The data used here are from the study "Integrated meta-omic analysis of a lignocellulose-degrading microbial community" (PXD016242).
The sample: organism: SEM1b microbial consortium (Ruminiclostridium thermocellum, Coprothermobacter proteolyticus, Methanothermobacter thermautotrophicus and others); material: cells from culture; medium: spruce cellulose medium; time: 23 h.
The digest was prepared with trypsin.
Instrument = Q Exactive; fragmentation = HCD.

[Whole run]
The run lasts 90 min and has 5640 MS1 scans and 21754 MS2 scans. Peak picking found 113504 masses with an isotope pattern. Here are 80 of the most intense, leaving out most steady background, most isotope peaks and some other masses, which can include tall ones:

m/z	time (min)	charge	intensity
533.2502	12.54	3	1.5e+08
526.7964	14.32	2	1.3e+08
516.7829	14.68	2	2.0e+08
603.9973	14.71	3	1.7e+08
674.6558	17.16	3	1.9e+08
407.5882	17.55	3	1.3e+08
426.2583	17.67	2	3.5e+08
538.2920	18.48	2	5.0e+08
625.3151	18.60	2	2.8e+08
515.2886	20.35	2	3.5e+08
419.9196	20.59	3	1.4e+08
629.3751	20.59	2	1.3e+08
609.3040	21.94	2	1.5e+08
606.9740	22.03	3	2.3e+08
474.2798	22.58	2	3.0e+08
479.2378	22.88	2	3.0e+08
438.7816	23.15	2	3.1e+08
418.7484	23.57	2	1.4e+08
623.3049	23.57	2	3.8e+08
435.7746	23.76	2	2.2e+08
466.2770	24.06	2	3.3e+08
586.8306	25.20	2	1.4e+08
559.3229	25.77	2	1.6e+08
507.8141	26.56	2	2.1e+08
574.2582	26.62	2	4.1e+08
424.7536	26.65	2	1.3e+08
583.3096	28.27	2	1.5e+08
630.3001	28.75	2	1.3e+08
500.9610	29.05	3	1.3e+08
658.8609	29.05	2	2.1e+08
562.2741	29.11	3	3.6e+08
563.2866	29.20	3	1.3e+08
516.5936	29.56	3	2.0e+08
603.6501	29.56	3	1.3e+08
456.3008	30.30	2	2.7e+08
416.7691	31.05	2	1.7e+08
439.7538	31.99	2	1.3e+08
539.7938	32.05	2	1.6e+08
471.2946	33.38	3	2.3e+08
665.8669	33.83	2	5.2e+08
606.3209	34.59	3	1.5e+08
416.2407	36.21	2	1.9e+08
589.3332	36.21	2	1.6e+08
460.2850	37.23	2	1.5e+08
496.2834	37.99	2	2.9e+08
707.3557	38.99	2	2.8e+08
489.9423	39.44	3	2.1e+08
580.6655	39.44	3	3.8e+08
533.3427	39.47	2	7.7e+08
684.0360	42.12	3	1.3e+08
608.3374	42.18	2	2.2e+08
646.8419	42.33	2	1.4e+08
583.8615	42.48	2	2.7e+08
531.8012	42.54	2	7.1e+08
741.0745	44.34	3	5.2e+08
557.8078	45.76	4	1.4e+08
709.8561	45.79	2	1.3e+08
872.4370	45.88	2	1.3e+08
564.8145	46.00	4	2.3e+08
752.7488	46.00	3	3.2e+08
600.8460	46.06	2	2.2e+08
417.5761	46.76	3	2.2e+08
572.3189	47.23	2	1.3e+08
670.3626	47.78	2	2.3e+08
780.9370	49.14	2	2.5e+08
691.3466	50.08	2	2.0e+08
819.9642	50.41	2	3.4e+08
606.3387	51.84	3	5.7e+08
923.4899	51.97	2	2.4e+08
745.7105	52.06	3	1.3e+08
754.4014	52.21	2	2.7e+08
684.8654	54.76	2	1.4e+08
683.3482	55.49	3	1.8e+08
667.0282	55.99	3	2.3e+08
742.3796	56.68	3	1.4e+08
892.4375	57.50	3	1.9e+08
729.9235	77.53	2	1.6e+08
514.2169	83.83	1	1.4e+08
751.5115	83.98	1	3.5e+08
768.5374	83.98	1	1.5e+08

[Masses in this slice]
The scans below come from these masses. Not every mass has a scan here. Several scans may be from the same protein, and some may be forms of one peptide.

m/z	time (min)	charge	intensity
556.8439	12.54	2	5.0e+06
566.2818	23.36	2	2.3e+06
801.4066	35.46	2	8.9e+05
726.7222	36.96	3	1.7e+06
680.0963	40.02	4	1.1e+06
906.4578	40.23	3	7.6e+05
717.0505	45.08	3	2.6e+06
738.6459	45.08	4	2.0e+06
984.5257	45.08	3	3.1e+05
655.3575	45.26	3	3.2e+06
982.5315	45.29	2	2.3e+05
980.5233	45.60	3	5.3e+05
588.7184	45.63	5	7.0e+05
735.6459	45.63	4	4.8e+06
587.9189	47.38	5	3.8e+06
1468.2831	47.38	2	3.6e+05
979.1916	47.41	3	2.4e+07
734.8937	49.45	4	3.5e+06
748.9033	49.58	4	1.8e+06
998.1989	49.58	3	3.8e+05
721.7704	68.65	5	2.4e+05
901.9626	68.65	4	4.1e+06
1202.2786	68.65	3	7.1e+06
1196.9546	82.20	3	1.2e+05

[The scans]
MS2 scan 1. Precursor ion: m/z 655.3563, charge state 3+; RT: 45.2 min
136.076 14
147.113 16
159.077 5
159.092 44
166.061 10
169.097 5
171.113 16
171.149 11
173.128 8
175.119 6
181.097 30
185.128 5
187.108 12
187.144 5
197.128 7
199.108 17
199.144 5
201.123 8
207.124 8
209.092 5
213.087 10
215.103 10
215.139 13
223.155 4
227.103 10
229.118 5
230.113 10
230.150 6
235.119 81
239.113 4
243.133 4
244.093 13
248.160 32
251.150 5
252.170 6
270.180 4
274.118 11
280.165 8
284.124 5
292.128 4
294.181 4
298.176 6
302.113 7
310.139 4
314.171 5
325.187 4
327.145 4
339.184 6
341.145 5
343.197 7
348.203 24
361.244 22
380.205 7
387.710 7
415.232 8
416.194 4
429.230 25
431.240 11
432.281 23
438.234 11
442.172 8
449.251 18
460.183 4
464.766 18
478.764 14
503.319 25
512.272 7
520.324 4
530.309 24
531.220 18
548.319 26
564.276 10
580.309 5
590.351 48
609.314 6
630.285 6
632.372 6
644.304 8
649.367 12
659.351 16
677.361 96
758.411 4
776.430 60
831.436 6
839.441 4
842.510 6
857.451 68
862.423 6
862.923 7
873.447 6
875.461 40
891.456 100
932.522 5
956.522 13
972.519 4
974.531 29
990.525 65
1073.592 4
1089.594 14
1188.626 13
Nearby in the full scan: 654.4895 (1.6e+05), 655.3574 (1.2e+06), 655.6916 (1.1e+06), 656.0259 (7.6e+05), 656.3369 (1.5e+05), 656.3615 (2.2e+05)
Marked peaks:
147.113,y1
248.160,y2
361.244,y3
432.281,y4
503.319,y5
590.351,y6
776.430,y7
891.456,y8
990.525,y9
1089.594,y10
758.411,y14 2+
235.119,b2
348.203,b3
449.251,b4
548.319,b5
677.361,b6
339.184,b6 2+
387.710,b7 2+
875.461,b8
438.234,b8 2+
974.531,b9
1073.592,b10
1188.626,b11
230.150,y2-H2O
380.205,y7-NH3 2+
873.447,y8-H2O
972.519,y9-H2O
431.240,b4-H2O
530.309,b5-H2O
659.351,b6-H2O
857.451,b8-H2O
429.230,b8-H2O 2+
956.522,b9-H2O
478.764,b9-H2O 2+
207.124,a2
520.324,a5
649.367,a6
159.077,int SA
171.113,int PT-CO
171.149,int VV-CO
173.128,int TV-CO
181.097,int PT-H2O
185.128,int AL
187.108,int VD-CO
187.144,int IT-CO
197.128,int IT-H2O
199.108,int PT
199.144,int VV
201.123,int TV
209.092,int EP-H2O
215.103,int VD
215.139,int IT
223.155,int HI-CO
227.103,int EP
229.118,int VE
230.113,int SAA
251.150,int HI
274.118,int WS
280.165,int PTV-H2O
298.176,int PTV
302.113,int DW
314.171,int VVD
343.197,int SAAL
416.194,int WSAA
460.183,int DWSA
512.272,int PTVVD
159.092,imm W
Putative IDs:
#1 PHITVEPTVVDWSAALTK, probability 0.99
Protein: Extracellular solute-binding protein family 1 (Cthe_1020, A3DE73, Acetivibrio thermocellus)

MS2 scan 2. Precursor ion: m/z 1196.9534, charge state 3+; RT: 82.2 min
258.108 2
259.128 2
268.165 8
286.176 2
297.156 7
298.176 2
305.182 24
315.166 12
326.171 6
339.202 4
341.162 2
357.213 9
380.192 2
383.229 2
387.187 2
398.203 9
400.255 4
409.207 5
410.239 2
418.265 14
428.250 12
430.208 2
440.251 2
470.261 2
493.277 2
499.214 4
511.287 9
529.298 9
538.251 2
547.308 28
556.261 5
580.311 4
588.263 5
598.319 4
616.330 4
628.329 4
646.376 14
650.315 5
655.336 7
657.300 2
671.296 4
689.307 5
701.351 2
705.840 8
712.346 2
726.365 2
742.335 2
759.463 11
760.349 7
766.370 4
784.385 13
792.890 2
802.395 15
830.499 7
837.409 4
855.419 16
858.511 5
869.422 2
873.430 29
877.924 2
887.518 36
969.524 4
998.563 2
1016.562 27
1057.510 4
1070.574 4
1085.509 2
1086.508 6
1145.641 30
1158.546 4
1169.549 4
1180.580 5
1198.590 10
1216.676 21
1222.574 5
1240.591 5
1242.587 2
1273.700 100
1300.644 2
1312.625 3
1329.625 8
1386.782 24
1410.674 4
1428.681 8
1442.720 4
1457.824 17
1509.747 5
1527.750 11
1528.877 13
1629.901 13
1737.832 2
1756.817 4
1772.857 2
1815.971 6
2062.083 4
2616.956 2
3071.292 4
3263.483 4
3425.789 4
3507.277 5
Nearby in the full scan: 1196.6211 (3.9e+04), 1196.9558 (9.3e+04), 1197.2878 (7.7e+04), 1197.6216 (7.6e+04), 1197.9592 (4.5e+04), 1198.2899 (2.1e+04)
Marked peaks:
305.182,y3
418.265,y4
547.308,y5
646.376,y6
759.463,y7
830.499,y8
887.518,y9
1016.562,y10
286.176,b3
357.213,b4
428.250,b5
529.298,b6
616.330,b7
802.395,b9
873.430,b10
1085.509,b12
1198.590,b13
400.255,y4-H2O
268.165,b3-H2O
339.202,b4-H2O
410.239,b5-H2O
511.287,b6-H2O
598.319,b7-H2O
655.336,b8-H2O
784.385,b9-H2O
855.419,b10-H2O
1180.580,b13-H2O
1410.674,b15-NH3
1509.747,b16-NH3
1057.510,a12
258.108,int GEA
315.166,int TAAA
326.171,int PDI
430.208,int WTAA
Putative IDs:
#1 ITAAATSGEAPDITQVGSTWTAAIGAMEGALVELTGK, probability 0.90
Protein: Extracellular solute-binding protein family 1 (Cthe_1020, A3DE73, Acetivibrio thermocellus)

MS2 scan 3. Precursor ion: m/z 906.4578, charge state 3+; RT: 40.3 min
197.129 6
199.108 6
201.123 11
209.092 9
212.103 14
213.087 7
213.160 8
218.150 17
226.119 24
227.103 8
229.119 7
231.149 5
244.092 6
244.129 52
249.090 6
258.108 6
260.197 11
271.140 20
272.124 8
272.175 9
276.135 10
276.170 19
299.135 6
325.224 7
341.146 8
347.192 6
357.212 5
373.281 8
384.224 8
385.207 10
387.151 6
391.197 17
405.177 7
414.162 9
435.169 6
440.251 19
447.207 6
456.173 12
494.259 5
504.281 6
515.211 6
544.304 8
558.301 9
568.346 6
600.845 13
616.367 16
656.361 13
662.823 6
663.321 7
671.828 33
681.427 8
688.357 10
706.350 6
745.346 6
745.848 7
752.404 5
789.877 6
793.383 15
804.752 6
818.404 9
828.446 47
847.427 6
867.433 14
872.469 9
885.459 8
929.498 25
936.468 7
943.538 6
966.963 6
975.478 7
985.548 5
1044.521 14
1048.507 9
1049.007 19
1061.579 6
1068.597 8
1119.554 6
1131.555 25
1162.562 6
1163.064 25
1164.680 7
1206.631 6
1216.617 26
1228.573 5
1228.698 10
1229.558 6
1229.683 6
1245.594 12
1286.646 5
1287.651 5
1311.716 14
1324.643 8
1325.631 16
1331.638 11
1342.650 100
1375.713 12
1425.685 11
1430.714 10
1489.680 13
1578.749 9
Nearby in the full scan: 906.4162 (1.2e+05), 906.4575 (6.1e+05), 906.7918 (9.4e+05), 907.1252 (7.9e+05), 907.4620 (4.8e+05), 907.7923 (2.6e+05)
Marked peaks:
260.197,y2
373.281,y3
616.367,y5
828.446,y7
1044.521,y9
1131.555,y10
1245.594,y11
1342.650,y12
671.828,y12 2+
1489.680,y13
745.346,y13 2+
244.129,b2
440.251,b4
568.346,b5
681.427,b6
558.301,b9 2+
1375.713,b11
688.357,b11 2+
1228.573,y11-NH3
1324.643,y12-H2O
1325.631,y12-NH3
662.823,y12-H2O 2+
663.321,y12-NH3 2+
1425.685,y13-CH4SO
226.119,b2-H2O
227.103,b2-NH3
1164.680,b10-CH4SO
1311.716,b11-CH4SO
197.129,int PV
199.108,int TP
201.123,int DL-CO
212.103,int PN
213.087,int DP
229.119,int DL
244.092,int DQ
249.090,int TM(ox)
299.135,int PNS
325.224,int PVK
341.146,int PDQ
414.162,int PNSD
435.169,int TM(ox)W
447.207,int M(ox)WI
456.173,int PDQD
515.211,int PNSDT
745.848,y13 2+ isotope
Putative IDs:
#1 KDPVKLTM(ox)WIM(ox)PNSDTPDQDLLK, probability 0.99
Protein: Extracellular solute-binding protein family 1 (Cthe_1020, A3DE73, Acetivibrio thermocellus)

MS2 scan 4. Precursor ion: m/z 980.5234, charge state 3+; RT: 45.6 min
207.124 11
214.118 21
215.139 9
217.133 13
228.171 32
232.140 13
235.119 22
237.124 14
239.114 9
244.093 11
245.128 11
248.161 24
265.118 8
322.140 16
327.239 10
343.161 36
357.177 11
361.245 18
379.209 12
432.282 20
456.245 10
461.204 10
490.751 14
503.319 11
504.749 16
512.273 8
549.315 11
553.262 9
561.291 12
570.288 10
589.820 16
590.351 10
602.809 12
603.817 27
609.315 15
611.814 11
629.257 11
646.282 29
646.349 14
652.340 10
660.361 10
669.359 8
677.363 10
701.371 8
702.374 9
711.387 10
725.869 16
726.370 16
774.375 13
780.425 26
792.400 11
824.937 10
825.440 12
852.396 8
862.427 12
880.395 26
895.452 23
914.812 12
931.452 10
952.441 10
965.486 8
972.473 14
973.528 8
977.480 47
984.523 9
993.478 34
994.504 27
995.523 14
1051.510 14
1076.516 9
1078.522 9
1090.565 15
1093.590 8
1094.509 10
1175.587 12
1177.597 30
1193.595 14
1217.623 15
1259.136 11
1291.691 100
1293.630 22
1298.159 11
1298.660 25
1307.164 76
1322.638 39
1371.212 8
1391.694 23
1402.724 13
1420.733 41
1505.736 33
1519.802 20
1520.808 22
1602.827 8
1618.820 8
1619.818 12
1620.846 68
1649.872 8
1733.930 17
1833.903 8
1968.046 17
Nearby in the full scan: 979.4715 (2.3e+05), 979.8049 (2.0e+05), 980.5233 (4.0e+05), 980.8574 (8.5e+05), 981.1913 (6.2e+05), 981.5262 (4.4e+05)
Against scan 1, this peptide measures about 975.50 Da heavier. Recurring here: scan 1's y2, y3, y4, y5 and y6.
Marked peaks:
248.161,y2
361.245,y3
432.282,y4
503.319,y5
590.351,y6
780.425,y7
895.452,y8
1093.590,y10
1291.691,y12
646.349,y12 2+
1620.846,y15
1733.930,y16
1968.046,y18
984.523,y18 2+
1307.164,y24 2+
1371.212,y25 2+
327.239,b3
603.817,b11 2+
660.361,b12 2+
824.937,b15 2+
973.528,b18 2+
1602.827,y15-H2O
1298.159,y24-H2O 2+
1298.660,y24-NH3 2+
702.374,b13-NH3 2+
207.124,int PH-CO
215.139,int IT
217.133,int PF-CO
228.171,int VK
235.119,int PH
245.128,int PF
461.204,int PFTD
512.273,int PTVVD
646.282,int PFTDAN
677.363,int PHITVE
825.440,b15 2+ isotope
Putative IDs:
#1 VVKPFTDANPHITVEPTVVDW(kyn)SAALTK, probability 0.90
Protein: Extracellular solute-binding protein family 1 (Cthe_1020, A3DE73, Acetivibrio thermocellus)

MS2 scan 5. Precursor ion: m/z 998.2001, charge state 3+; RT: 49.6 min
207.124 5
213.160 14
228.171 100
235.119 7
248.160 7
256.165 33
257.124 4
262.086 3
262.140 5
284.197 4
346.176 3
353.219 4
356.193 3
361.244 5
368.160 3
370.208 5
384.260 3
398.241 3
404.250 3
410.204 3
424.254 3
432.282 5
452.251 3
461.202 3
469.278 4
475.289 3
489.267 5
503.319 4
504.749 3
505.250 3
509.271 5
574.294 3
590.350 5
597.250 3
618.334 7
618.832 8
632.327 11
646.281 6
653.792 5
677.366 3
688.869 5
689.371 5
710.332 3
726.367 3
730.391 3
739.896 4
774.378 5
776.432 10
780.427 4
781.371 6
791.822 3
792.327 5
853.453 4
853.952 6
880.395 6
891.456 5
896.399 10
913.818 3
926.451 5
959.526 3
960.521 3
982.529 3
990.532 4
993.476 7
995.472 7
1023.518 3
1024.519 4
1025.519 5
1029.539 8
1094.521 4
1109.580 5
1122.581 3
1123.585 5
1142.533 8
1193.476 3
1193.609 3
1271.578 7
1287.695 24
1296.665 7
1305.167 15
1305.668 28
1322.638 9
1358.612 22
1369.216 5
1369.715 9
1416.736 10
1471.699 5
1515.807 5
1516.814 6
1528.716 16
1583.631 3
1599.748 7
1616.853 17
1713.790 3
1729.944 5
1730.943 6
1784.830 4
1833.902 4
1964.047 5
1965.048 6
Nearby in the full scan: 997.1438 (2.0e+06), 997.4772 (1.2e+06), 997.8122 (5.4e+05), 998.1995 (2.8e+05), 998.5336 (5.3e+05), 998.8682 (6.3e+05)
Relative to scan 4, the neutral mass is about 53.03 Da heavier. The peaks in common include scan 4's y2, y3, y4, y5 and y6.
Marked peaks:
248.160,y2
361.244,y3
432.282,y4
503.319,y5
590.350,y6
776.432,y7
891.456,y8
990.532,y9
1287.695,y12
1416.736,y13
1515.807,y14
1616.853,y15
1729.944,y16
1964.047,y18
982.529,y18 2+
1305.167,y24 2+
1369.216,y25 2+
256.165,b2
384.260,b3
1029.539,b9
632.327,b11 2+
688.869,b12 2+
853.453,b15 2+
1123.585,y21-H2O 2+
1296.665,y24-NH3 2+
730.391,b13-H2O 2+
1193.609,b21-NH3 2+
228.171,a2
207.124,int PH-CO
235.119,int PH
346.176,int PFT
461.202,int PFTD
646.281,int PFTDAN
677.366,int PHITVE
689.371,b12 2+ isotope
853.952,b15 2+ isotope
1305.668,y24 2+ isotope
1369.715,y25 2+ isotope
1516.814,y14 isotope
1730.943,y16 isotope
1965.048,y18 isotope
Putative IDs:
#1 (cam)-VVKPFTDANPHITVEPTVVDWSAALTK, probability 0.65
Protein: Extracellular solute-binding protein family 1 (Cthe_1020, A3DE73, Acetivibrio thermocellus), if the peptide is right

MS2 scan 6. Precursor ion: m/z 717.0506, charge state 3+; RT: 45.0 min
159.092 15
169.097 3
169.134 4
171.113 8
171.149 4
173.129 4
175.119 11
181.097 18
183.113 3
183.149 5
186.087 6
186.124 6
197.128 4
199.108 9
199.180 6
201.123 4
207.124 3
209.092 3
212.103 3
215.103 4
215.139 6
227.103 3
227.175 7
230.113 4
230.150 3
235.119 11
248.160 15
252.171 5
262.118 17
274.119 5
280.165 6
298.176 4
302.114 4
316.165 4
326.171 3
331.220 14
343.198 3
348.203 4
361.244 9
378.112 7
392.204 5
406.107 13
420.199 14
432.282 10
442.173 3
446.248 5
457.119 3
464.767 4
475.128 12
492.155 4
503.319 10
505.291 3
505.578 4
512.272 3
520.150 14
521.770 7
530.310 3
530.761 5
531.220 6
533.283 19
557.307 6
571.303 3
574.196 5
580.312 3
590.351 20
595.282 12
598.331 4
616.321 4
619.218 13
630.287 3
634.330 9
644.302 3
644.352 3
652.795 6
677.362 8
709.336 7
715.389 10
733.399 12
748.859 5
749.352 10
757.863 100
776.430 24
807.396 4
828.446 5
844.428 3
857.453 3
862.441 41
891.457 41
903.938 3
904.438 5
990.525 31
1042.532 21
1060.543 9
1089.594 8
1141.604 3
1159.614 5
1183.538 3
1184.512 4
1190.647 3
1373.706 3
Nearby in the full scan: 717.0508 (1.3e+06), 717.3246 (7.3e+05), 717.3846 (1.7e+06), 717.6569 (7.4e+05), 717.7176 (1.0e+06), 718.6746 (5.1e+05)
Relative to scan 1, this peptide measures about 185.08 Da heavier. The peaks in common include scan 1's y3, y4, y5, y6, y7, y8, y9 and y10. Moved by the same mass: that scan's b2 to 420.199 (b4 here), b3 to 533.283 (b5 here), b4 to 634.330 (b6 here), b5 to 733.399 (b7 here), b6 to 862.441 (b8 here).
Marked peaks:
248.160,y2
361.244,y3
432.282,y4
503.319,y5
590.351,y6
776.430,y7
891.457,y8
990.525,y9
1089.594,y10
1190.647,y11
644.352,y12 2+
186.087,b2
420.199,b4
533.283,b5
634.330,b6
733.399,b7
862.441,b8
1060.543,b10
1159.614,b11
580.312,b11 2+
1373.706,b13
230.150,y2-H2O
616.321,b6-H2O
715.389,b7-H2O
844.428,b8-H2O
1042.532,b10-H2O
521.770,b10-H2O 2+
1141.604,b11-H2O
571.303,b11-H2O 2+
392.204,a4
505.291,a5
171.113,int PT-CO
173.129,int TV-CO
181.097,int PT-H2O
183.113,int TV-H2O
197.128,int IT-H2O
199.108,int PT
201.123,int TV
207.124,int PH-CO
209.092,int EP-H2O
212.103,int NP
215.103,int VD
215.139,int IT
227.103,int EP
230.113,int SAA
235.119,int PH
274.119,int WS
280.165,int PTV-H2O
298.176,int PTV
302.114,int DW
326.171,int VEP
343.198,int SAAL
348.203,int PHI
512.272,int PTVVD
677.362,int PHITVE
159.092,imm W
Putative IDs:
#1 ANPHITVEPTVVDWSAALTK, probability 0.99
Protein: Extracellular solute-binding protein family 1 (Cthe_1020, A3DE73, Acetivibrio thermocellus)

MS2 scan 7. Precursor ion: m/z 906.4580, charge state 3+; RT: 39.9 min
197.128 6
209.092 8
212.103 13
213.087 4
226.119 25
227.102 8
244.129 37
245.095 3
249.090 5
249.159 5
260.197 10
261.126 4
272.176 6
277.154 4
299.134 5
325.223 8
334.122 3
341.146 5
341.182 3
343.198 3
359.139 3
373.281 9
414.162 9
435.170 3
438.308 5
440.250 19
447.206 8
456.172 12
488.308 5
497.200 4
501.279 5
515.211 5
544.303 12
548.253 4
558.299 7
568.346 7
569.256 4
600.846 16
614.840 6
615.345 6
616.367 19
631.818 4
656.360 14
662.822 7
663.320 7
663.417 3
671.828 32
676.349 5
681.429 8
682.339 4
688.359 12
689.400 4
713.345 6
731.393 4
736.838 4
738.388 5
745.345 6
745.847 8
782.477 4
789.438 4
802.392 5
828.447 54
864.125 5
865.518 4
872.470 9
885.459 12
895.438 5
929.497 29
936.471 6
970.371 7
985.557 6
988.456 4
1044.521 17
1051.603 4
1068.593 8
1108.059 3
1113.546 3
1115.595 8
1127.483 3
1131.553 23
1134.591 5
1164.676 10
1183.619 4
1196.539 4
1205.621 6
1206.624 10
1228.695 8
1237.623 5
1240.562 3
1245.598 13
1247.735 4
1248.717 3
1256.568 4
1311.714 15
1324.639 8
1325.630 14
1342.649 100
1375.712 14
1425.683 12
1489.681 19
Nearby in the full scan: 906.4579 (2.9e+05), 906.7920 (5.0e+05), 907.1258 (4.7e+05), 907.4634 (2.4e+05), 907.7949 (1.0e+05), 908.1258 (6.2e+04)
The same precursor as scan 3 and at about the same time. Recurring here: scan 3's y7, y9, y10, y11, y12, y12 2+, y13 and y13 2+.
Marked peaks:
260.197,y2
373.281,y3
488.308,y4
616.367,y5
731.393,y6
828.447,y7
1044.521,y9
1131.553,y10
1245.598,y11
1342.649,y12
671.828,y12 2+
1489.681,y13
745.345,y13 2+
1237.623,y21 2+
244.129,b2
341.182,b3
440.250,b4
568.346,b5
681.429,b6
782.477,b7
1115.595,b9
558.299,b9 2+
614.840,b10 2+
1375.712,b11
688.359,b11 2+
1113.546,y10-H2O
1324.639,y12-H2O
1325.630,y12-NH3
662.822,y12-H2O 2+
663.320,y12-NH3 2+
1425.683,y13-CH4SO
713.345,y13-CH4SO 2+
736.838,y13-NH3 2+
1205.621,y21-CH4SO 2+
226.119,b2-H2O
227.102,b2-NH3
663.417,b6-H2O
865.518,b8-CH4SO
1164.676,b10-CH4SO
1311.714,b11-CH4SO
197.128,int PV
212.103,int PN
213.087,int DP
245.095,int M(ox)P
249.090,int TM(ox)
261.126,int IM(ox)
299.134,int PNS
325.223,int PVK
334.122,int M(ox)W
341.146,int PDQ
359.139,int M(ox)PN
414.162,int PNSD
435.170,int TM(ox)W
438.308,int PVKL
447.206,int M(ox)WI
456.172,int PDQD
515.211,int PNSDT
548.253,int LTM(ox)W
569.256,int PDQDL
682.339,int PDQDLL
615.345,b10 2+ isotope
745.847,y13 2+ isotope
Putative IDs:
#1 KDPVKLTM(ox)WIM(ox)PNSDTPDQDLLK, probability 0.99
Protein: Extracellular solute-binding protein family 1 (Cthe_1020, A3DE73, Acetivibrio thermocellus)

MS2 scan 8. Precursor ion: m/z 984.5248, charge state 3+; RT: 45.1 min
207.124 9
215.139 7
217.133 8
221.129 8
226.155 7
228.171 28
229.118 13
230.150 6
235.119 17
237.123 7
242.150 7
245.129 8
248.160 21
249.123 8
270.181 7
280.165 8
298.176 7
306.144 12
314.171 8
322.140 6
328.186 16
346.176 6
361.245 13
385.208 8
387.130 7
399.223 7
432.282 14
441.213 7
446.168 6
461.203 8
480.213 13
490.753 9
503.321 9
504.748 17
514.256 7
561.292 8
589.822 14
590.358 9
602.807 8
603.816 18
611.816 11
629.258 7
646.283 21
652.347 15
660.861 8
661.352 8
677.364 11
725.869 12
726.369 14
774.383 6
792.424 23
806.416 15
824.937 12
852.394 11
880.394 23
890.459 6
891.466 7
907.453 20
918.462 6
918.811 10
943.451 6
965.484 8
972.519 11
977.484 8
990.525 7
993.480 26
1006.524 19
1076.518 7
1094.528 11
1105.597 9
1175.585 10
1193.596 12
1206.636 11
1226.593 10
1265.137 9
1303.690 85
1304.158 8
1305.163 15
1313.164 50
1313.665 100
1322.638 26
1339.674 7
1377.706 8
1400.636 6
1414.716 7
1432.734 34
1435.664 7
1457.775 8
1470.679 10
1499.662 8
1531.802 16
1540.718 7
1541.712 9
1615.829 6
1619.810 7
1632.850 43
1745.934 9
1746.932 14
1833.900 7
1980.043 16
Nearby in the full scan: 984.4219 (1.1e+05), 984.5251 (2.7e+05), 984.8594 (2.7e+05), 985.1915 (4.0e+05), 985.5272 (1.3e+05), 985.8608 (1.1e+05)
Compared with scan 4, the neutral mass is about 12.00 Da heavier. Recurring here: scan 4's b11 2+, b15 2+, y2, y3, y4, y5 and y6. Moved by the same mass, divided by the ion's charge: scan 4's y7 to 792.424, y8 to 907.453, y10 to 1105.597, y12 to 1303.690, y12 2+ to 652.347.
Marked peaks:
248.160,y2
361.245,y3
432.282,y4
503.321,y5
590.358,y6
792.424,y7
907.453,y8
1006.524,y9
1105.597,y10
1303.690,y12
652.347,y12 2+
1432.734,y13
1531.802,y14
1632.850,y15
1980.043,y18
990.525,y18 2+
1313.164,y24 2+
972.519,b9
1206.636,b11
603.816,b11 2+
824.937,b15 2+
1745.934,b16
230.150,y2-H2O
1414.716,y13-H2O
1615.829,y15-NH3
1304.158,y24-H2O 2+
280.165,int PTV-H2O
298.176,int PTV
314.171,int VVD
346.176,int PFT
461.203,int PFTD
646.283,int PFTDAN
677.364,int PHITVE
1313.665,y24 2+ isotope
1746.932,b16 isotope
Putative IDs:
#1 VVKPFTDANPHITVEPTVVDW(ox)SAALTK, probability 0.90
Protein: Extracellular solute-binding protein family 1 (Cthe_1020, A3DE73, Acetivibrio thermocellus)

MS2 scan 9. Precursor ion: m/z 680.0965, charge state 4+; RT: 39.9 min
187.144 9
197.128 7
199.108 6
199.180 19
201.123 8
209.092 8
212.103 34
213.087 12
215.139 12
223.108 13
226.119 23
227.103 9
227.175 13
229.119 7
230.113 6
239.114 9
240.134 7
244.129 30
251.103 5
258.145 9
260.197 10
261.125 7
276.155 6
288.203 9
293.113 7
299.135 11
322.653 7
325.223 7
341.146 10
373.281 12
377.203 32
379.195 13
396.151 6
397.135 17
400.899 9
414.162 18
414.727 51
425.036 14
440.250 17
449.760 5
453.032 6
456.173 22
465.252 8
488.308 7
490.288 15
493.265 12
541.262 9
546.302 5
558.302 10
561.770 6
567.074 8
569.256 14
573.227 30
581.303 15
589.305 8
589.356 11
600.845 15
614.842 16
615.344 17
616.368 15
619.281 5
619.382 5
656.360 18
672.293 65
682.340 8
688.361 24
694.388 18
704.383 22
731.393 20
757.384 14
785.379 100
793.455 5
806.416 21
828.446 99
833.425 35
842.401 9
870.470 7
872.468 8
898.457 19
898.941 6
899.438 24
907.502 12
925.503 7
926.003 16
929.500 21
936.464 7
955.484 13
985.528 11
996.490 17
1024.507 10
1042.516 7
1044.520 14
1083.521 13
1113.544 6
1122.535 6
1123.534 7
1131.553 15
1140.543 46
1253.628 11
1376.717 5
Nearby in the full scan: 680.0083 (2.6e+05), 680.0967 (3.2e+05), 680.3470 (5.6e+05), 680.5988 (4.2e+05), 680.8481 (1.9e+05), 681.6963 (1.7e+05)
Same neutral mass as scan 7, at another charge and at about the same time. Shared peaks include scan 7's y2, y3, y4, y5, y6, y7, y9 and y10.
Marked peaks:
260.197,y2
373.281,y3
187.144,y3 2+
488.308,y4
616.368,y5
731.393,y6
828.446,y7
414.727,y7 2+
1044.520,y9
1131.553,y10
244.129,b2
440.250,b4
558.302,b9 2+
614.842,b10 2+
688.361,b11 2+
1113.544,y10-H2O
226.119,b2-H2O
227.103,b2-NH3
299.135,int PNS
325.223,int PVK
341.146,int PDQ
414.162,int PNSD
456.173,int PDQD
569.256,int PDQDL
682.340,int PDQDLL
615.344,b10 2+ isotope
Putative IDs:
#1 KDPVKLTM(ox)WIM(ox)PNSDTPDQDLLK, probability 0.99
Protein: Extracellular solute-binding protein family 1 (Cthe_1020, A3DE73, Acetivibrio thermocellus)

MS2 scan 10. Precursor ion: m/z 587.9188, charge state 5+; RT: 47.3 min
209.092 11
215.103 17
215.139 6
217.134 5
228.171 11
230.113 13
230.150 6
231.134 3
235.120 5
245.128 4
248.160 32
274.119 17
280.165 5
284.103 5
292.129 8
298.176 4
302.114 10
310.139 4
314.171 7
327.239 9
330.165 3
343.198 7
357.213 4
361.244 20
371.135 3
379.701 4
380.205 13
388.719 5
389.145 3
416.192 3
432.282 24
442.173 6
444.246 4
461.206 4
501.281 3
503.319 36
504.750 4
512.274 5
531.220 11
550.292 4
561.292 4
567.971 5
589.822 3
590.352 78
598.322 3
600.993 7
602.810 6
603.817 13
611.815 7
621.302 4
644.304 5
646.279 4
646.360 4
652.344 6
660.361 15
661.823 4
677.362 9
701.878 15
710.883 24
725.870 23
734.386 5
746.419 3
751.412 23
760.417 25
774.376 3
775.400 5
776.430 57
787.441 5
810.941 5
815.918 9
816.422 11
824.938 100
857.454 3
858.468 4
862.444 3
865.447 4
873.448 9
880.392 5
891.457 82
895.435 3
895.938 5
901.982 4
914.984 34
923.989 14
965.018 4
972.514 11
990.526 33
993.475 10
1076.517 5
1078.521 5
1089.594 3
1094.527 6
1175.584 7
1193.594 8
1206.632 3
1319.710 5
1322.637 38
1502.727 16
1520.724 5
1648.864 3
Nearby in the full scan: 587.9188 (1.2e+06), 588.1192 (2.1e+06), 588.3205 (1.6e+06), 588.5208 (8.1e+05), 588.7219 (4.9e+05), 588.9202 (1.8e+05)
Compared with scan 4, the neutral mass is about 3.99 Da lighter. Shared peaks include scan 4's b11 2+, b12 2+, b15 2+, y2, y3, y4, y5 and y6. Shifted by that mass: scan 4's y7 to 776.430, y8 to 891.457, y10 to 1089.594.
Marked peaks:
248.160,y2
361.244,y3
432.282,y4
503.319,y5
590.352,y6
776.430,y7
388.719,y7 2+
891.457,y8
990.526,y9
1089.594,y10
327.239,b3
787.441,b7
858.468,b8
972.514,b9
1206.632,b11
603.817,b11 2+
1319.710,b12
660.361,b12 2+
710.883,b13 2+
760.417,b14 2+
1648.864,b15
824.938,b15 2+
550.292,b15 3+
923.989,b17 2+
230.150,y2-H2O
231.134,y2-NH3
380.205,y7-NH3 2+
701.878,b13-H2O 2+
751.412,b14-H2O 2+
816.422,b15-NH3 2+
914.984,b17-H2O 2+
965.018,b18-NH3 2+
215.103,int VD
215.139,int IT
217.134,int PF-CO
228.171,int VK
230.113,int SAA
235.120,int PH
245.128,int PF
274.119,int WS
280.165,int PTV-H2O
298.176,int PTV
302.114,int DW
314.171,int VVD
330.165,int TVE
343.198,int SAAL
357.213,int AALT
371.135,int DWS-H2O
389.145,int DWS
416.192,int WSAA
461.206,int PFTD
512.274,int PTVVD
646.279,int PFTDAN
677.362,int PHITVE
Putative IDs:
#1 VVKPFTDANPHITVEPTVVDWSAALTK, probability 0.99
Protein: Extracellular solute-binding protein family 1 (Cthe_1020, A3DE73, Acetivibrio thermocellus)

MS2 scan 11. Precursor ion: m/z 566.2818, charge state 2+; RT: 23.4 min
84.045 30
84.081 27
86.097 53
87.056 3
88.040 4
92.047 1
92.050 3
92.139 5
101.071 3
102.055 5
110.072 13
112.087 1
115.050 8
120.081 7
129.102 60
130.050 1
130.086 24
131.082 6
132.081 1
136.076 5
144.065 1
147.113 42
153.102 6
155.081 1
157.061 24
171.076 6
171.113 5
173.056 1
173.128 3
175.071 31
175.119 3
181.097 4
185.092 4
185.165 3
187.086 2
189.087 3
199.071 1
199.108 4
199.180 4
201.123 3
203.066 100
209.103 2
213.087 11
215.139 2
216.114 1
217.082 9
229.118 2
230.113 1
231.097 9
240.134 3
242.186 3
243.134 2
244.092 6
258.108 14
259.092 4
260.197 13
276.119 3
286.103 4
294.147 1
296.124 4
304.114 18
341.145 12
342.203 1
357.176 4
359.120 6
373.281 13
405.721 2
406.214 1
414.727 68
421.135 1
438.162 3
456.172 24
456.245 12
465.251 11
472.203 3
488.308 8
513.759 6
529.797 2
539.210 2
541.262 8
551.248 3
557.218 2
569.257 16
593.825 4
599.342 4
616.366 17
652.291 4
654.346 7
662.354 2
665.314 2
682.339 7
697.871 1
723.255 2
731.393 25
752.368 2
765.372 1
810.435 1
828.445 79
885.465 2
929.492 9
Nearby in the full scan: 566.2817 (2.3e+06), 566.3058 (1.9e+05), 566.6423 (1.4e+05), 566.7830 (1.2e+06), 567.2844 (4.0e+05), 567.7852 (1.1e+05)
Against scan 3, the neutral mass is about 1585.80 Da lighter. Recurring here: scan 3's y2, y3, y5 and y7.
Marked peaks:
147.113,y1
260.197,y2
373.281,y3
488.308,y4
616.366,y5
731.393,y6
828.445,y7
414.727,y7 2+
929.492,y8
465.251,y8 2+
203.066,b2
304.114,b3
129.102,y1-H2O
130.086,y1-NH3
242.186,y2-H2O
599.342,y5-NH3
810.435,y7-H2O
405.721,y7-H2O 2+
406.214,y7-NH3 2+
456.245,y8-H2O 2+
513.759,y9-H2O 2+
286.103,b3-H2O
175.071,a2
276.119,a3
171.113,int TP-CO
181.097,int TP-H2O
185.092,int PD-CO
189.087,int DT-CO
199.071,int DT-H2O
199.108,int TP
201.123,int DL-CO
213.087,int PD
217.082,int DT
229.118,int DL
244.092,int DQ
341.145,int PDQ
342.203,int DLL
357.176,int QDL
359.120,int DQD
456.172,int PDQD
472.203,int DQDL
569.257,int PDQDL
682.339,int PDQDLL
84.045,imm Q-NH3
84.081,imm K-NH3
86.097,imm L/I
88.040,imm D
101.071,imm Q
Putative IDs:
#1 SDTPDQDLLK, probability 0.99
Protein: Extracellular solute-binding protein family 1 (Cthe_1020, A3DE73, Acetivibrio thermocellus)

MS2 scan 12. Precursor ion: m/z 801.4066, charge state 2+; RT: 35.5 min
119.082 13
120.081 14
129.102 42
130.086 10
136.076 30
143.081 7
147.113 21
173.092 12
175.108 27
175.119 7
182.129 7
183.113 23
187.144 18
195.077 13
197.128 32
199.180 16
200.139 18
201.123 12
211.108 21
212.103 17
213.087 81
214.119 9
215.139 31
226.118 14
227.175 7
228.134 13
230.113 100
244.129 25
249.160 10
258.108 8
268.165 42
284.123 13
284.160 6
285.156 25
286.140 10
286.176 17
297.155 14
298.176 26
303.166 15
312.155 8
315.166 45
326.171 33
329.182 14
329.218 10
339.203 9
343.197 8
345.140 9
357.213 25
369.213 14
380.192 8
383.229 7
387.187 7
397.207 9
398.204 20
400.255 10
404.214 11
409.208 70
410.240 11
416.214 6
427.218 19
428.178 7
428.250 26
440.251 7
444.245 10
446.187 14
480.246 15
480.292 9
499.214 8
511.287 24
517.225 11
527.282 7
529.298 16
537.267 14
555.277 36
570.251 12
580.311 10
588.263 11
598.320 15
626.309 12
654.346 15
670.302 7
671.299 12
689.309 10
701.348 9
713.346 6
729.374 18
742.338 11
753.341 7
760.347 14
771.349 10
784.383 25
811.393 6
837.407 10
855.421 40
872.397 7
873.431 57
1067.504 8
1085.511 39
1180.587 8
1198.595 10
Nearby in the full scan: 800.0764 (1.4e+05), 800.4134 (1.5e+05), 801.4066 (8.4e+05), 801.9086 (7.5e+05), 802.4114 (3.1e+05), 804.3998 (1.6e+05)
Against scan 2, the neutral mass is about 1987.04 Da lighter. Shared peaks include that scan's b3, b4, b5, b6, b10, b12 and b13.
Marked peaks:
175.108,y2
303.166,y3
404.214,y4
729.374,y7
215.139,b2
286.176,b3
357.213,b4
428.250,b5
529.298,b6
873.431,b10
1085.511,b12
1198.595,b13
285.156,y3-H2O
286.140,y3-NH3
387.187,y4-NH3
197.128,b2-H2O
268.165,b3-H2O
339.203,b4-H2O
410.240,b5-H2O
511.287,b6-H2O
598.320,b7-H2O
784.383,b9-H2O
855.421,b10-H2O
1067.504,b12-H2O
1180.587,b13-H2O
187.144,a2
329.218,a4
400.255,a5
214.119,int AAA
226.118,int TAA-H2O
244.129,int TAA
258.108,int GEA
284.123,int APD
315.166,int TAAA
326.171,int PDI
329.182,int TQV
343.197,int ITQ
345.140,int SGEA
397.207,int APDI
427.218,int PDIT
555.277,int PDITQ
654.346,int PDITQV
Putative IDs:
#1 ITAAATSGEAPDITQVG, probability 0.99
Protein: Extracellular solute-binding protein family 1 (Cthe_1020, A3DE73, Acetivibrio thermocellus)

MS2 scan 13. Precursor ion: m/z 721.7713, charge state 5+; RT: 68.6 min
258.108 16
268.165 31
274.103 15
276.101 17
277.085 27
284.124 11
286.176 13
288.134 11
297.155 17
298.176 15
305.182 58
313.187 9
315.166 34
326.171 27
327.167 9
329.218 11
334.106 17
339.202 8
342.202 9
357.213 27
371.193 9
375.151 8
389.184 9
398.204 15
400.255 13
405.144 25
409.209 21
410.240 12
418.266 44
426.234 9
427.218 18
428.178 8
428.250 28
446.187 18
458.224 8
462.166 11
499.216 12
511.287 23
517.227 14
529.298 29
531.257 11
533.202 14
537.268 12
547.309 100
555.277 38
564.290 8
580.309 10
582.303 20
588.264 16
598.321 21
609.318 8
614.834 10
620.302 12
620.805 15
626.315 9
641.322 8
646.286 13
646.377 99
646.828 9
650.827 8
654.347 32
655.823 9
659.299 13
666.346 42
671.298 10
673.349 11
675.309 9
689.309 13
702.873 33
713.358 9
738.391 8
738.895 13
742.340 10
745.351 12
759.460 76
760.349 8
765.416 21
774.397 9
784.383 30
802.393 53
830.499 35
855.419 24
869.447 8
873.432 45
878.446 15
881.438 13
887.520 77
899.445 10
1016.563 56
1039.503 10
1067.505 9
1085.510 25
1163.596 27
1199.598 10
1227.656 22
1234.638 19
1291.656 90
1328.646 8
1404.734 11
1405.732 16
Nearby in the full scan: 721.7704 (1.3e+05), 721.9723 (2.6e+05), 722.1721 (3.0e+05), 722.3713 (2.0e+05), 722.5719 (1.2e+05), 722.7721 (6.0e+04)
Compared with scan 2, this peptide measures about 15.98 Da heavier. Shared peaks include that scan's y3, y4, y5, y6, y7, y8, y9 and y10.
Marked peaks:
305.182,y3
418.266,y4
547.309,y5
646.377,y6
759.460,y7
830.499,y8
887.520,y9
1016.563,y10
1163.596,y11
582.303,y11 2+
1234.638,y12
1291.656,y13
1404.734,y14
702.873,y14 2+
738.391,y15 2+
286.176,b3
357.213,b4
428.250,b5
529.298,b6
673.349,b8
802.393,b9
873.432,b10
1085.510,b12
400.255,y4-H2O
1227.656,y13-CH4SO
268.165,b3-H2O
339.202,b4-H2O
410.240,b5-H2O
511.287,b6-H2O
598.321,b7-H2O
784.383,b9-H2O
855.419,b10-H2O
1067.505,b12-H2O
329.218,a4
774.397,a9
258.108,int GEA
274.103,int SGE
276.101,int GAM(ox)
277.085,int M(ox)E
284.124,int APD
288.134,int TW
313.187,int AAIG
315.166,int TAAA
326.171,int PDI
334.106,int M(ox)EG
342.202,int LVE
371.193,int EGAL
375.151,int TSGE
389.184,int TWT
405.144,int GAM(ox)E
427.218,int PDIT
458.224,int DITQ
555.277,int PDITQ
654.347,int PDITQV
738.895,y15 2+ isotope
1405.732,y14 isotope
Putative IDs:
#1 ITAAATSGEAPDITQVGSTWTAAIGAM(ox)EGALVELTGK, probability 0.99
Protein: Extracellular solute-binding protein family 1 (Cthe_1020, A3DE73, Acetivibrio thermocellus)

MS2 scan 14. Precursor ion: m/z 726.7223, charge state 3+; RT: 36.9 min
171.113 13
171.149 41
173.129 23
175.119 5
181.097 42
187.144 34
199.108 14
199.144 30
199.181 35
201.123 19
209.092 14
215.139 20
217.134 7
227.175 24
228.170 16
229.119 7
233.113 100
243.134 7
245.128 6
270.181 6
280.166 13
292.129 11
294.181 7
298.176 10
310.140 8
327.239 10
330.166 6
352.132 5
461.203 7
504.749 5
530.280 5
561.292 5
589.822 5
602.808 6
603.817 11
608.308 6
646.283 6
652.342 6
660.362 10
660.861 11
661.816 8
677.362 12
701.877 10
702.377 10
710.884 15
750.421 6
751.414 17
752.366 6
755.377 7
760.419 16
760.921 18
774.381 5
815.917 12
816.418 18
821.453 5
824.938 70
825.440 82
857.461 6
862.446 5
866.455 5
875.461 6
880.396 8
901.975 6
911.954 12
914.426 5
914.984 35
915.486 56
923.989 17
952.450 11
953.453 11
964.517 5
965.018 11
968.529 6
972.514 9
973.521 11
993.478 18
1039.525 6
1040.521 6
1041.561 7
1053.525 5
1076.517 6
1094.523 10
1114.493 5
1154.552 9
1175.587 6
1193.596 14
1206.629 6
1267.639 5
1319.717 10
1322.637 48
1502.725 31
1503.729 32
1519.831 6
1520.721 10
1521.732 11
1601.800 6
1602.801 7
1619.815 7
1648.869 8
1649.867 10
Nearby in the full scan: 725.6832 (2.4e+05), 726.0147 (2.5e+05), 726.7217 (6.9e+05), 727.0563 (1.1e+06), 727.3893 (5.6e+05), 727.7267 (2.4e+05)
Compared with scan 10, this peptide measures about 757.41 Da lighter. Shared peaks include that scan's b11 2+, b12, b12 2+, b13 2+, b14 2+, b15, b15 2+ and b17 2+. Shifted by that mass: that scan's y9 to 233.113 (y2 here).
Marked peaks:
233.113,y2
530.280,y5
199.144,b2
327.239,b3
972.514,b9
1206.629,b11
603.817,b11 2+
1319.717,b12
660.362,b12 2+
710.884,b13 2+
1519.831,b14
760.419,b14 2+
1648.869,b15
824.938,b15 2+
923.989,b17 2+
973.521,b18 2+
701.877,b13-H2O 2+
702.377,b13-NH3 2+
751.414,b14-H2O 2+
816.418,b15-NH3 2+
914.984,b17-H2O 2+
964.517,b18-H2O 2+
965.018,b18-NH3 2+
171.149,a2
280.166,int PTV-H2O
298.176,int PTV
330.166,int TVE
461.203,int PFTD
646.283,int PFTDAN
677.362,int PHITVE
660.861,b12 2+ isotope
760.921,b14 2+ isotope
825.440,b15 2+ isotope
915.486,b17-H2O 2+ isotope
1649.867,b15 isotope
Putative IDs:
#1 VVKPFTDANPHITVEPTVVD, probability 0.99
Protein: Extracellular solute-binding protein family 1 (Cthe_1020, A3DE73, Acetivibrio thermocellus)

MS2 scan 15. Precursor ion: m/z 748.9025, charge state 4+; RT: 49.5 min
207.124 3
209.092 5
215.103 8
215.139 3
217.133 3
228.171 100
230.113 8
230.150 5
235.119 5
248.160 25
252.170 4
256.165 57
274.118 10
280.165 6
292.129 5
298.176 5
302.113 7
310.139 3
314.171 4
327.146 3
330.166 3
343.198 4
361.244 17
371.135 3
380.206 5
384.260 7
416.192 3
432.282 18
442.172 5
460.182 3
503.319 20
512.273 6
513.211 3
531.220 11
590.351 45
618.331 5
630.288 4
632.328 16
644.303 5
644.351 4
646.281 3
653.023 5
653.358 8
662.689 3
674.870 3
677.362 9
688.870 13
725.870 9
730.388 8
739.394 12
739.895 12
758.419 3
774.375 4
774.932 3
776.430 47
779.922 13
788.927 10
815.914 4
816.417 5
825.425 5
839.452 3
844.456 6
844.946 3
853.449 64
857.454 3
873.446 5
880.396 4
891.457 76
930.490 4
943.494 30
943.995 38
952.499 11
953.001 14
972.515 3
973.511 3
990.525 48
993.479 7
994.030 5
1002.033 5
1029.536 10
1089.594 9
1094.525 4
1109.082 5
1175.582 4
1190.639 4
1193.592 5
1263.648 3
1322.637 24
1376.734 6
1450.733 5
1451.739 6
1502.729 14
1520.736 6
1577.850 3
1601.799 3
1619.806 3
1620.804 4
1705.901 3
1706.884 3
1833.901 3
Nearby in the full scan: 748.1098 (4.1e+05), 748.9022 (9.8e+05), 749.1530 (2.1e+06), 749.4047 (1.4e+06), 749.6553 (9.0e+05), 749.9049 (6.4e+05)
Compared with scan 10, this peptide measures about 57.02 Da heavier. Shared peaks include that scan's y3, y4, y5, y6, y7, y8, y9 and y10. Moved by the same mass, divided by the ion's charge: that scan's b3 to 384.260, b7 to 844.456, b9 to 1029.536, b11 to 1263.648, b11 2+ to 632.328.
Marked peaks:
248.160,y2
361.244,y3
432.282,y4
503.319,y5
590.351,y6
776.430,y7
891.457,y8
990.525,y9
1089.594,y10
1190.639,y11
644.351,y12 2+
256.165,b2
384.260,b3
844.456,b7
1029.536,b9
1263.648,b11
632.328,b11 2+
1376.734,b12
688.870,b12 2+
739.394,b13 2+
788.927,b14 2+
1705.901,b15
853.449,b15 2+
952.499,b17 2+
1002.033,b18 2+
1109.082,b20 2+
230.150,y2-H2O
380.206,y7-NH3 2+
873.446,y8-H2O
972.515,y9-H2O
730.388,b13-H2O 2+
779.922,b14-H2O 2+
943.494,b17-H2O 2+
228.171,a2
207.124,int PH-CO
215.103,int VD
215.139,int IT
230.113,int SAA
235.119,int PH
274.118,int WS
280.165,int PTV-H2O
298.176,int PTV
302.113,int DW
314.171,int VVD
330.166,int TVE
343.198,int SAAL
416.192,int WSAA
460.182,int DWSA
512.273,int PTVVD
646.281,int PFTDAN
677.362,int PHITVE
739.895,b13 2+ isotope
943.995,b17-H2O 2+ isotope
953.001,b17 2+ isotope
973.511,y9-H2O isotope
Putative IDs:
#1 (cam)-VVKPFTDANPHITVEPTVVDWSAALTK, probability 0.50
#2 VVK(cam)PFTDANPHITVEPTVVDWSAALTK, probability 0.15
Protein: Extracellular solute-binding protein family 1 (Cthe_1020, A3DE73, Acetivibrio thermocellus), if the peptide is right

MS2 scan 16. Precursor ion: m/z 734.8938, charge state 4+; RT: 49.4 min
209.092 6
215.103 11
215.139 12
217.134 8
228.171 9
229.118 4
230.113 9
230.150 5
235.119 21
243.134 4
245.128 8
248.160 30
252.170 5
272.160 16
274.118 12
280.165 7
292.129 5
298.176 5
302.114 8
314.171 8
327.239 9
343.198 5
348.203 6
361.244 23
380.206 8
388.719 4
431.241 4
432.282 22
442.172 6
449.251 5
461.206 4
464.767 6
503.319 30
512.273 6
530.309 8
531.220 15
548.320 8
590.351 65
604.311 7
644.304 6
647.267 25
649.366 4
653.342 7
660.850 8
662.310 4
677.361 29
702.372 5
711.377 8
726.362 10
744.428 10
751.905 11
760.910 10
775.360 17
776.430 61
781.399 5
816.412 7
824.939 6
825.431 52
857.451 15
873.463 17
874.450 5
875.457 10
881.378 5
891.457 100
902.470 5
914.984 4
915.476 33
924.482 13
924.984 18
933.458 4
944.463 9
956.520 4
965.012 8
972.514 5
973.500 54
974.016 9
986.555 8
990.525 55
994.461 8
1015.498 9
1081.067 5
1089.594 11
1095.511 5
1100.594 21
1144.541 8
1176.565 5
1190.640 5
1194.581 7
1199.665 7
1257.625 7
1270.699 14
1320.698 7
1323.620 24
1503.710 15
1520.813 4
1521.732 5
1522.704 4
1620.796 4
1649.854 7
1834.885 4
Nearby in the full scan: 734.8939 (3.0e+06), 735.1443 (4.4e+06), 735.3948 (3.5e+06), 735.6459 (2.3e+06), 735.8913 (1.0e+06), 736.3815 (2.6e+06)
Compared with scan 10, this peptide measures about 0.99 Da heavier. Recurring here: scan 10's y4, y5, y6, y7, y7 2+, y8, y9 and y10. Moved by the same mass, divided by the ion's charge: that scan's b9 to 973.500, b11 2+ to 604.311, b12 to 1320.698, b12 2+ to 660.850, b13 2+ to 711.377.
Marked peaks:
248.160,y2
361.244,y3
432.282,y4
503.319,y5
590.351,y6
776.430,y7
388.719,y7 2+
891.457,y8
990.525,y9
1089.594,y10
1190.640,y11
327.239,b3
973.500,b9
604.311,b11 2+
1320.698,b12
660.850,b12 2+
711.377,b13 2+
1520.813,b14
760.910,b14 2+
1649.854,b15
825.431,b15 2+
924.482,b17 2+
974.016,b18 2+
1081.067,b20 2+
230.150,y2-H2O
380.206,y7-NH3 2+
972.514,y9-H2O
702.372,b13-H2O 2+
751.905,b14-H2O 2+
915.476,b17-H2O 2+
965.012,b18-H2O 2+
215.103,int VD
215.139,int IT
217.134,int PF-CO
228.171,int VK
229.118,int VE
230.113,int SAA
235.119,int PH
245.128,int PF
274.118,int WS
280.165,int PTV-H2O
298.176,int PTV
302.114,int DW
314.171,int VVD
343.198,int SAAL
348.203,int PHI
449.251,int PHIT
461.206,int PFTD
512.273,int PTVVD
548.320,int PHITV
647.267,int PFTDAN(deam)
677.361,int PHITVE
924.984,b17 2+ isotope
Putative IDs:
#1 VVKPFTDAN(deam)PHITVEPTVVDWSAALTK, probability 0.95
Protein: Extracellular solute-binding protein family 1 (Cthe_1020, A3DE73, Acetivibrio thermocellus)

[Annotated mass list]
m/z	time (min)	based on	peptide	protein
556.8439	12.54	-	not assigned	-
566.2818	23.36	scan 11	SDTPDQDLLK	Extracellular solute-binding protein family 1 (A3DE73)
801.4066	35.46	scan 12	ITAAATSGEAPDITQVG	Extracellular solute-binding protein family 1 (A3DE73)
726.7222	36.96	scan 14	VVKPFTDANPHITVEPTVVD	Extracellular solute-binding protein family 1 (A3DE73)
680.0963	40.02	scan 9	KDPVKLTM(ox)WIM(ox)PNSDTPDQDLLK	Extracellular solute-binding protein family 1 (A3DE73)
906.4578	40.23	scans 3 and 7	KDPVKLTM(ox)WIM(ox)PNSDTPDQDLLK	Extracellular solute-binding protein family 1 (A3DE73)
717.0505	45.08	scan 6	ANPHITVEPTVVDWSAALTK	Extracellular solute-binding protein family 1 (A3DE73)
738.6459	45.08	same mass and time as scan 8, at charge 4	VVKPFTDANPHITVEPTVVDW(ox)SAALTK	Extracellular solute-binding protein family 1 (A3DE73)
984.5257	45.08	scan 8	VVKPFTDANPHITVEPTVVDW(ox)SAALTK	Extracellular solute-binding protein family 1 (A3DE73)
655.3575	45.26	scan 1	PHITVEPTVVDWSAALTK	Extracellular solute-binding protein family 1 (A3DE73)
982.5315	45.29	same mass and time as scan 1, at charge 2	PHITVEPTVVDWSAALTK	Extracellular solute-binding protein family 1 (A3DE73)
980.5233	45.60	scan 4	VVKPFTDANPHITVEPTVVDW(kyn)SAALTK	Extracellular solute-binding protein family 1 (A3DE73)
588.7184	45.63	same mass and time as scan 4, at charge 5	VVKPFTDANPHITVEPTVVDW(kyn)SAALTK	Extracellular solute-binding protein family 1 (A3DE73)
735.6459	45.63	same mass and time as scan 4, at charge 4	VVKPFTDANPHITVEPTVVDW(kyn)SAALTK	Extracellular solute-binding protein family 1 (A3DE73)
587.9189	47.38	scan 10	VVKPFTDANPHITVEPTVVDWSAALTK	Extracellular solute-binding protein family 1 (A3DE73)
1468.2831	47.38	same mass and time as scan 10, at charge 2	VVKPFTDANPHITVEPTVVDWSAALTK	Extracellular solute-binding protein family 1 (A3DE73)
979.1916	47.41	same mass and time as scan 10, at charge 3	VVKPFTDANPHITVEPTVVDWSAALTK	Extracellular solute-binding protein family 1 (A3DE73)
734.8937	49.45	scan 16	VVKPFTDAN(deam)PHITVEPTVVDWSAALTK	Extracellular solute-binding protein family 1 (A3DE73)
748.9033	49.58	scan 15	(cam)-VVKPFTDANPHITVEPTVVDWSAALTK (uncertain)	Extracellular solute-binding protein family 1 (A3DE73), if the peptide is right
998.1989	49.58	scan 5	(cam)-VVKPFTDANPHITVEPTVVDWSAALTK (uncertain)	Extracellular solute-binding protein family 1 (A3DE73), if the peptide is right
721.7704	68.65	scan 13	ITAAATSGEAPDITQVGSTWTAAIGAM(ox)EGALVELTGK	Extracellular solute-binding protein family 1 (A3DE73)
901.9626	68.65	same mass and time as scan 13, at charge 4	ITAAATSGEAPDITQVGSTWTAAIGAM(ox)EGALVELTGK	Extracellular solute-binding protein family 1 (A3DE73)
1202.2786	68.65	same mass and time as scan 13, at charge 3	ITAAATSGEAPDITQVGSTWTAAIGAM(ox)EGALVELTGK	Extracellular solute-binding protein family 1 (A3DE73)
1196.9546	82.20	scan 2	ITAAATSGEAPDITQVGSTWTAAIGAMEGALVELTGK	Extracellular solute-binding protein family 1 (A3DE73)

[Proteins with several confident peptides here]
- Scans 1, 2, 3, 4, 6, 7, 8, 9, 10, 11, 12, 13, 14 and 16: 8 peptides of Extracellular solute-binding protein family 1 (Cthe_1020, A3DE73, Acetivibrio thermocellus). These scans cover residues 47-133 of its 459 residues. Scans 5 and 15 may belong here too.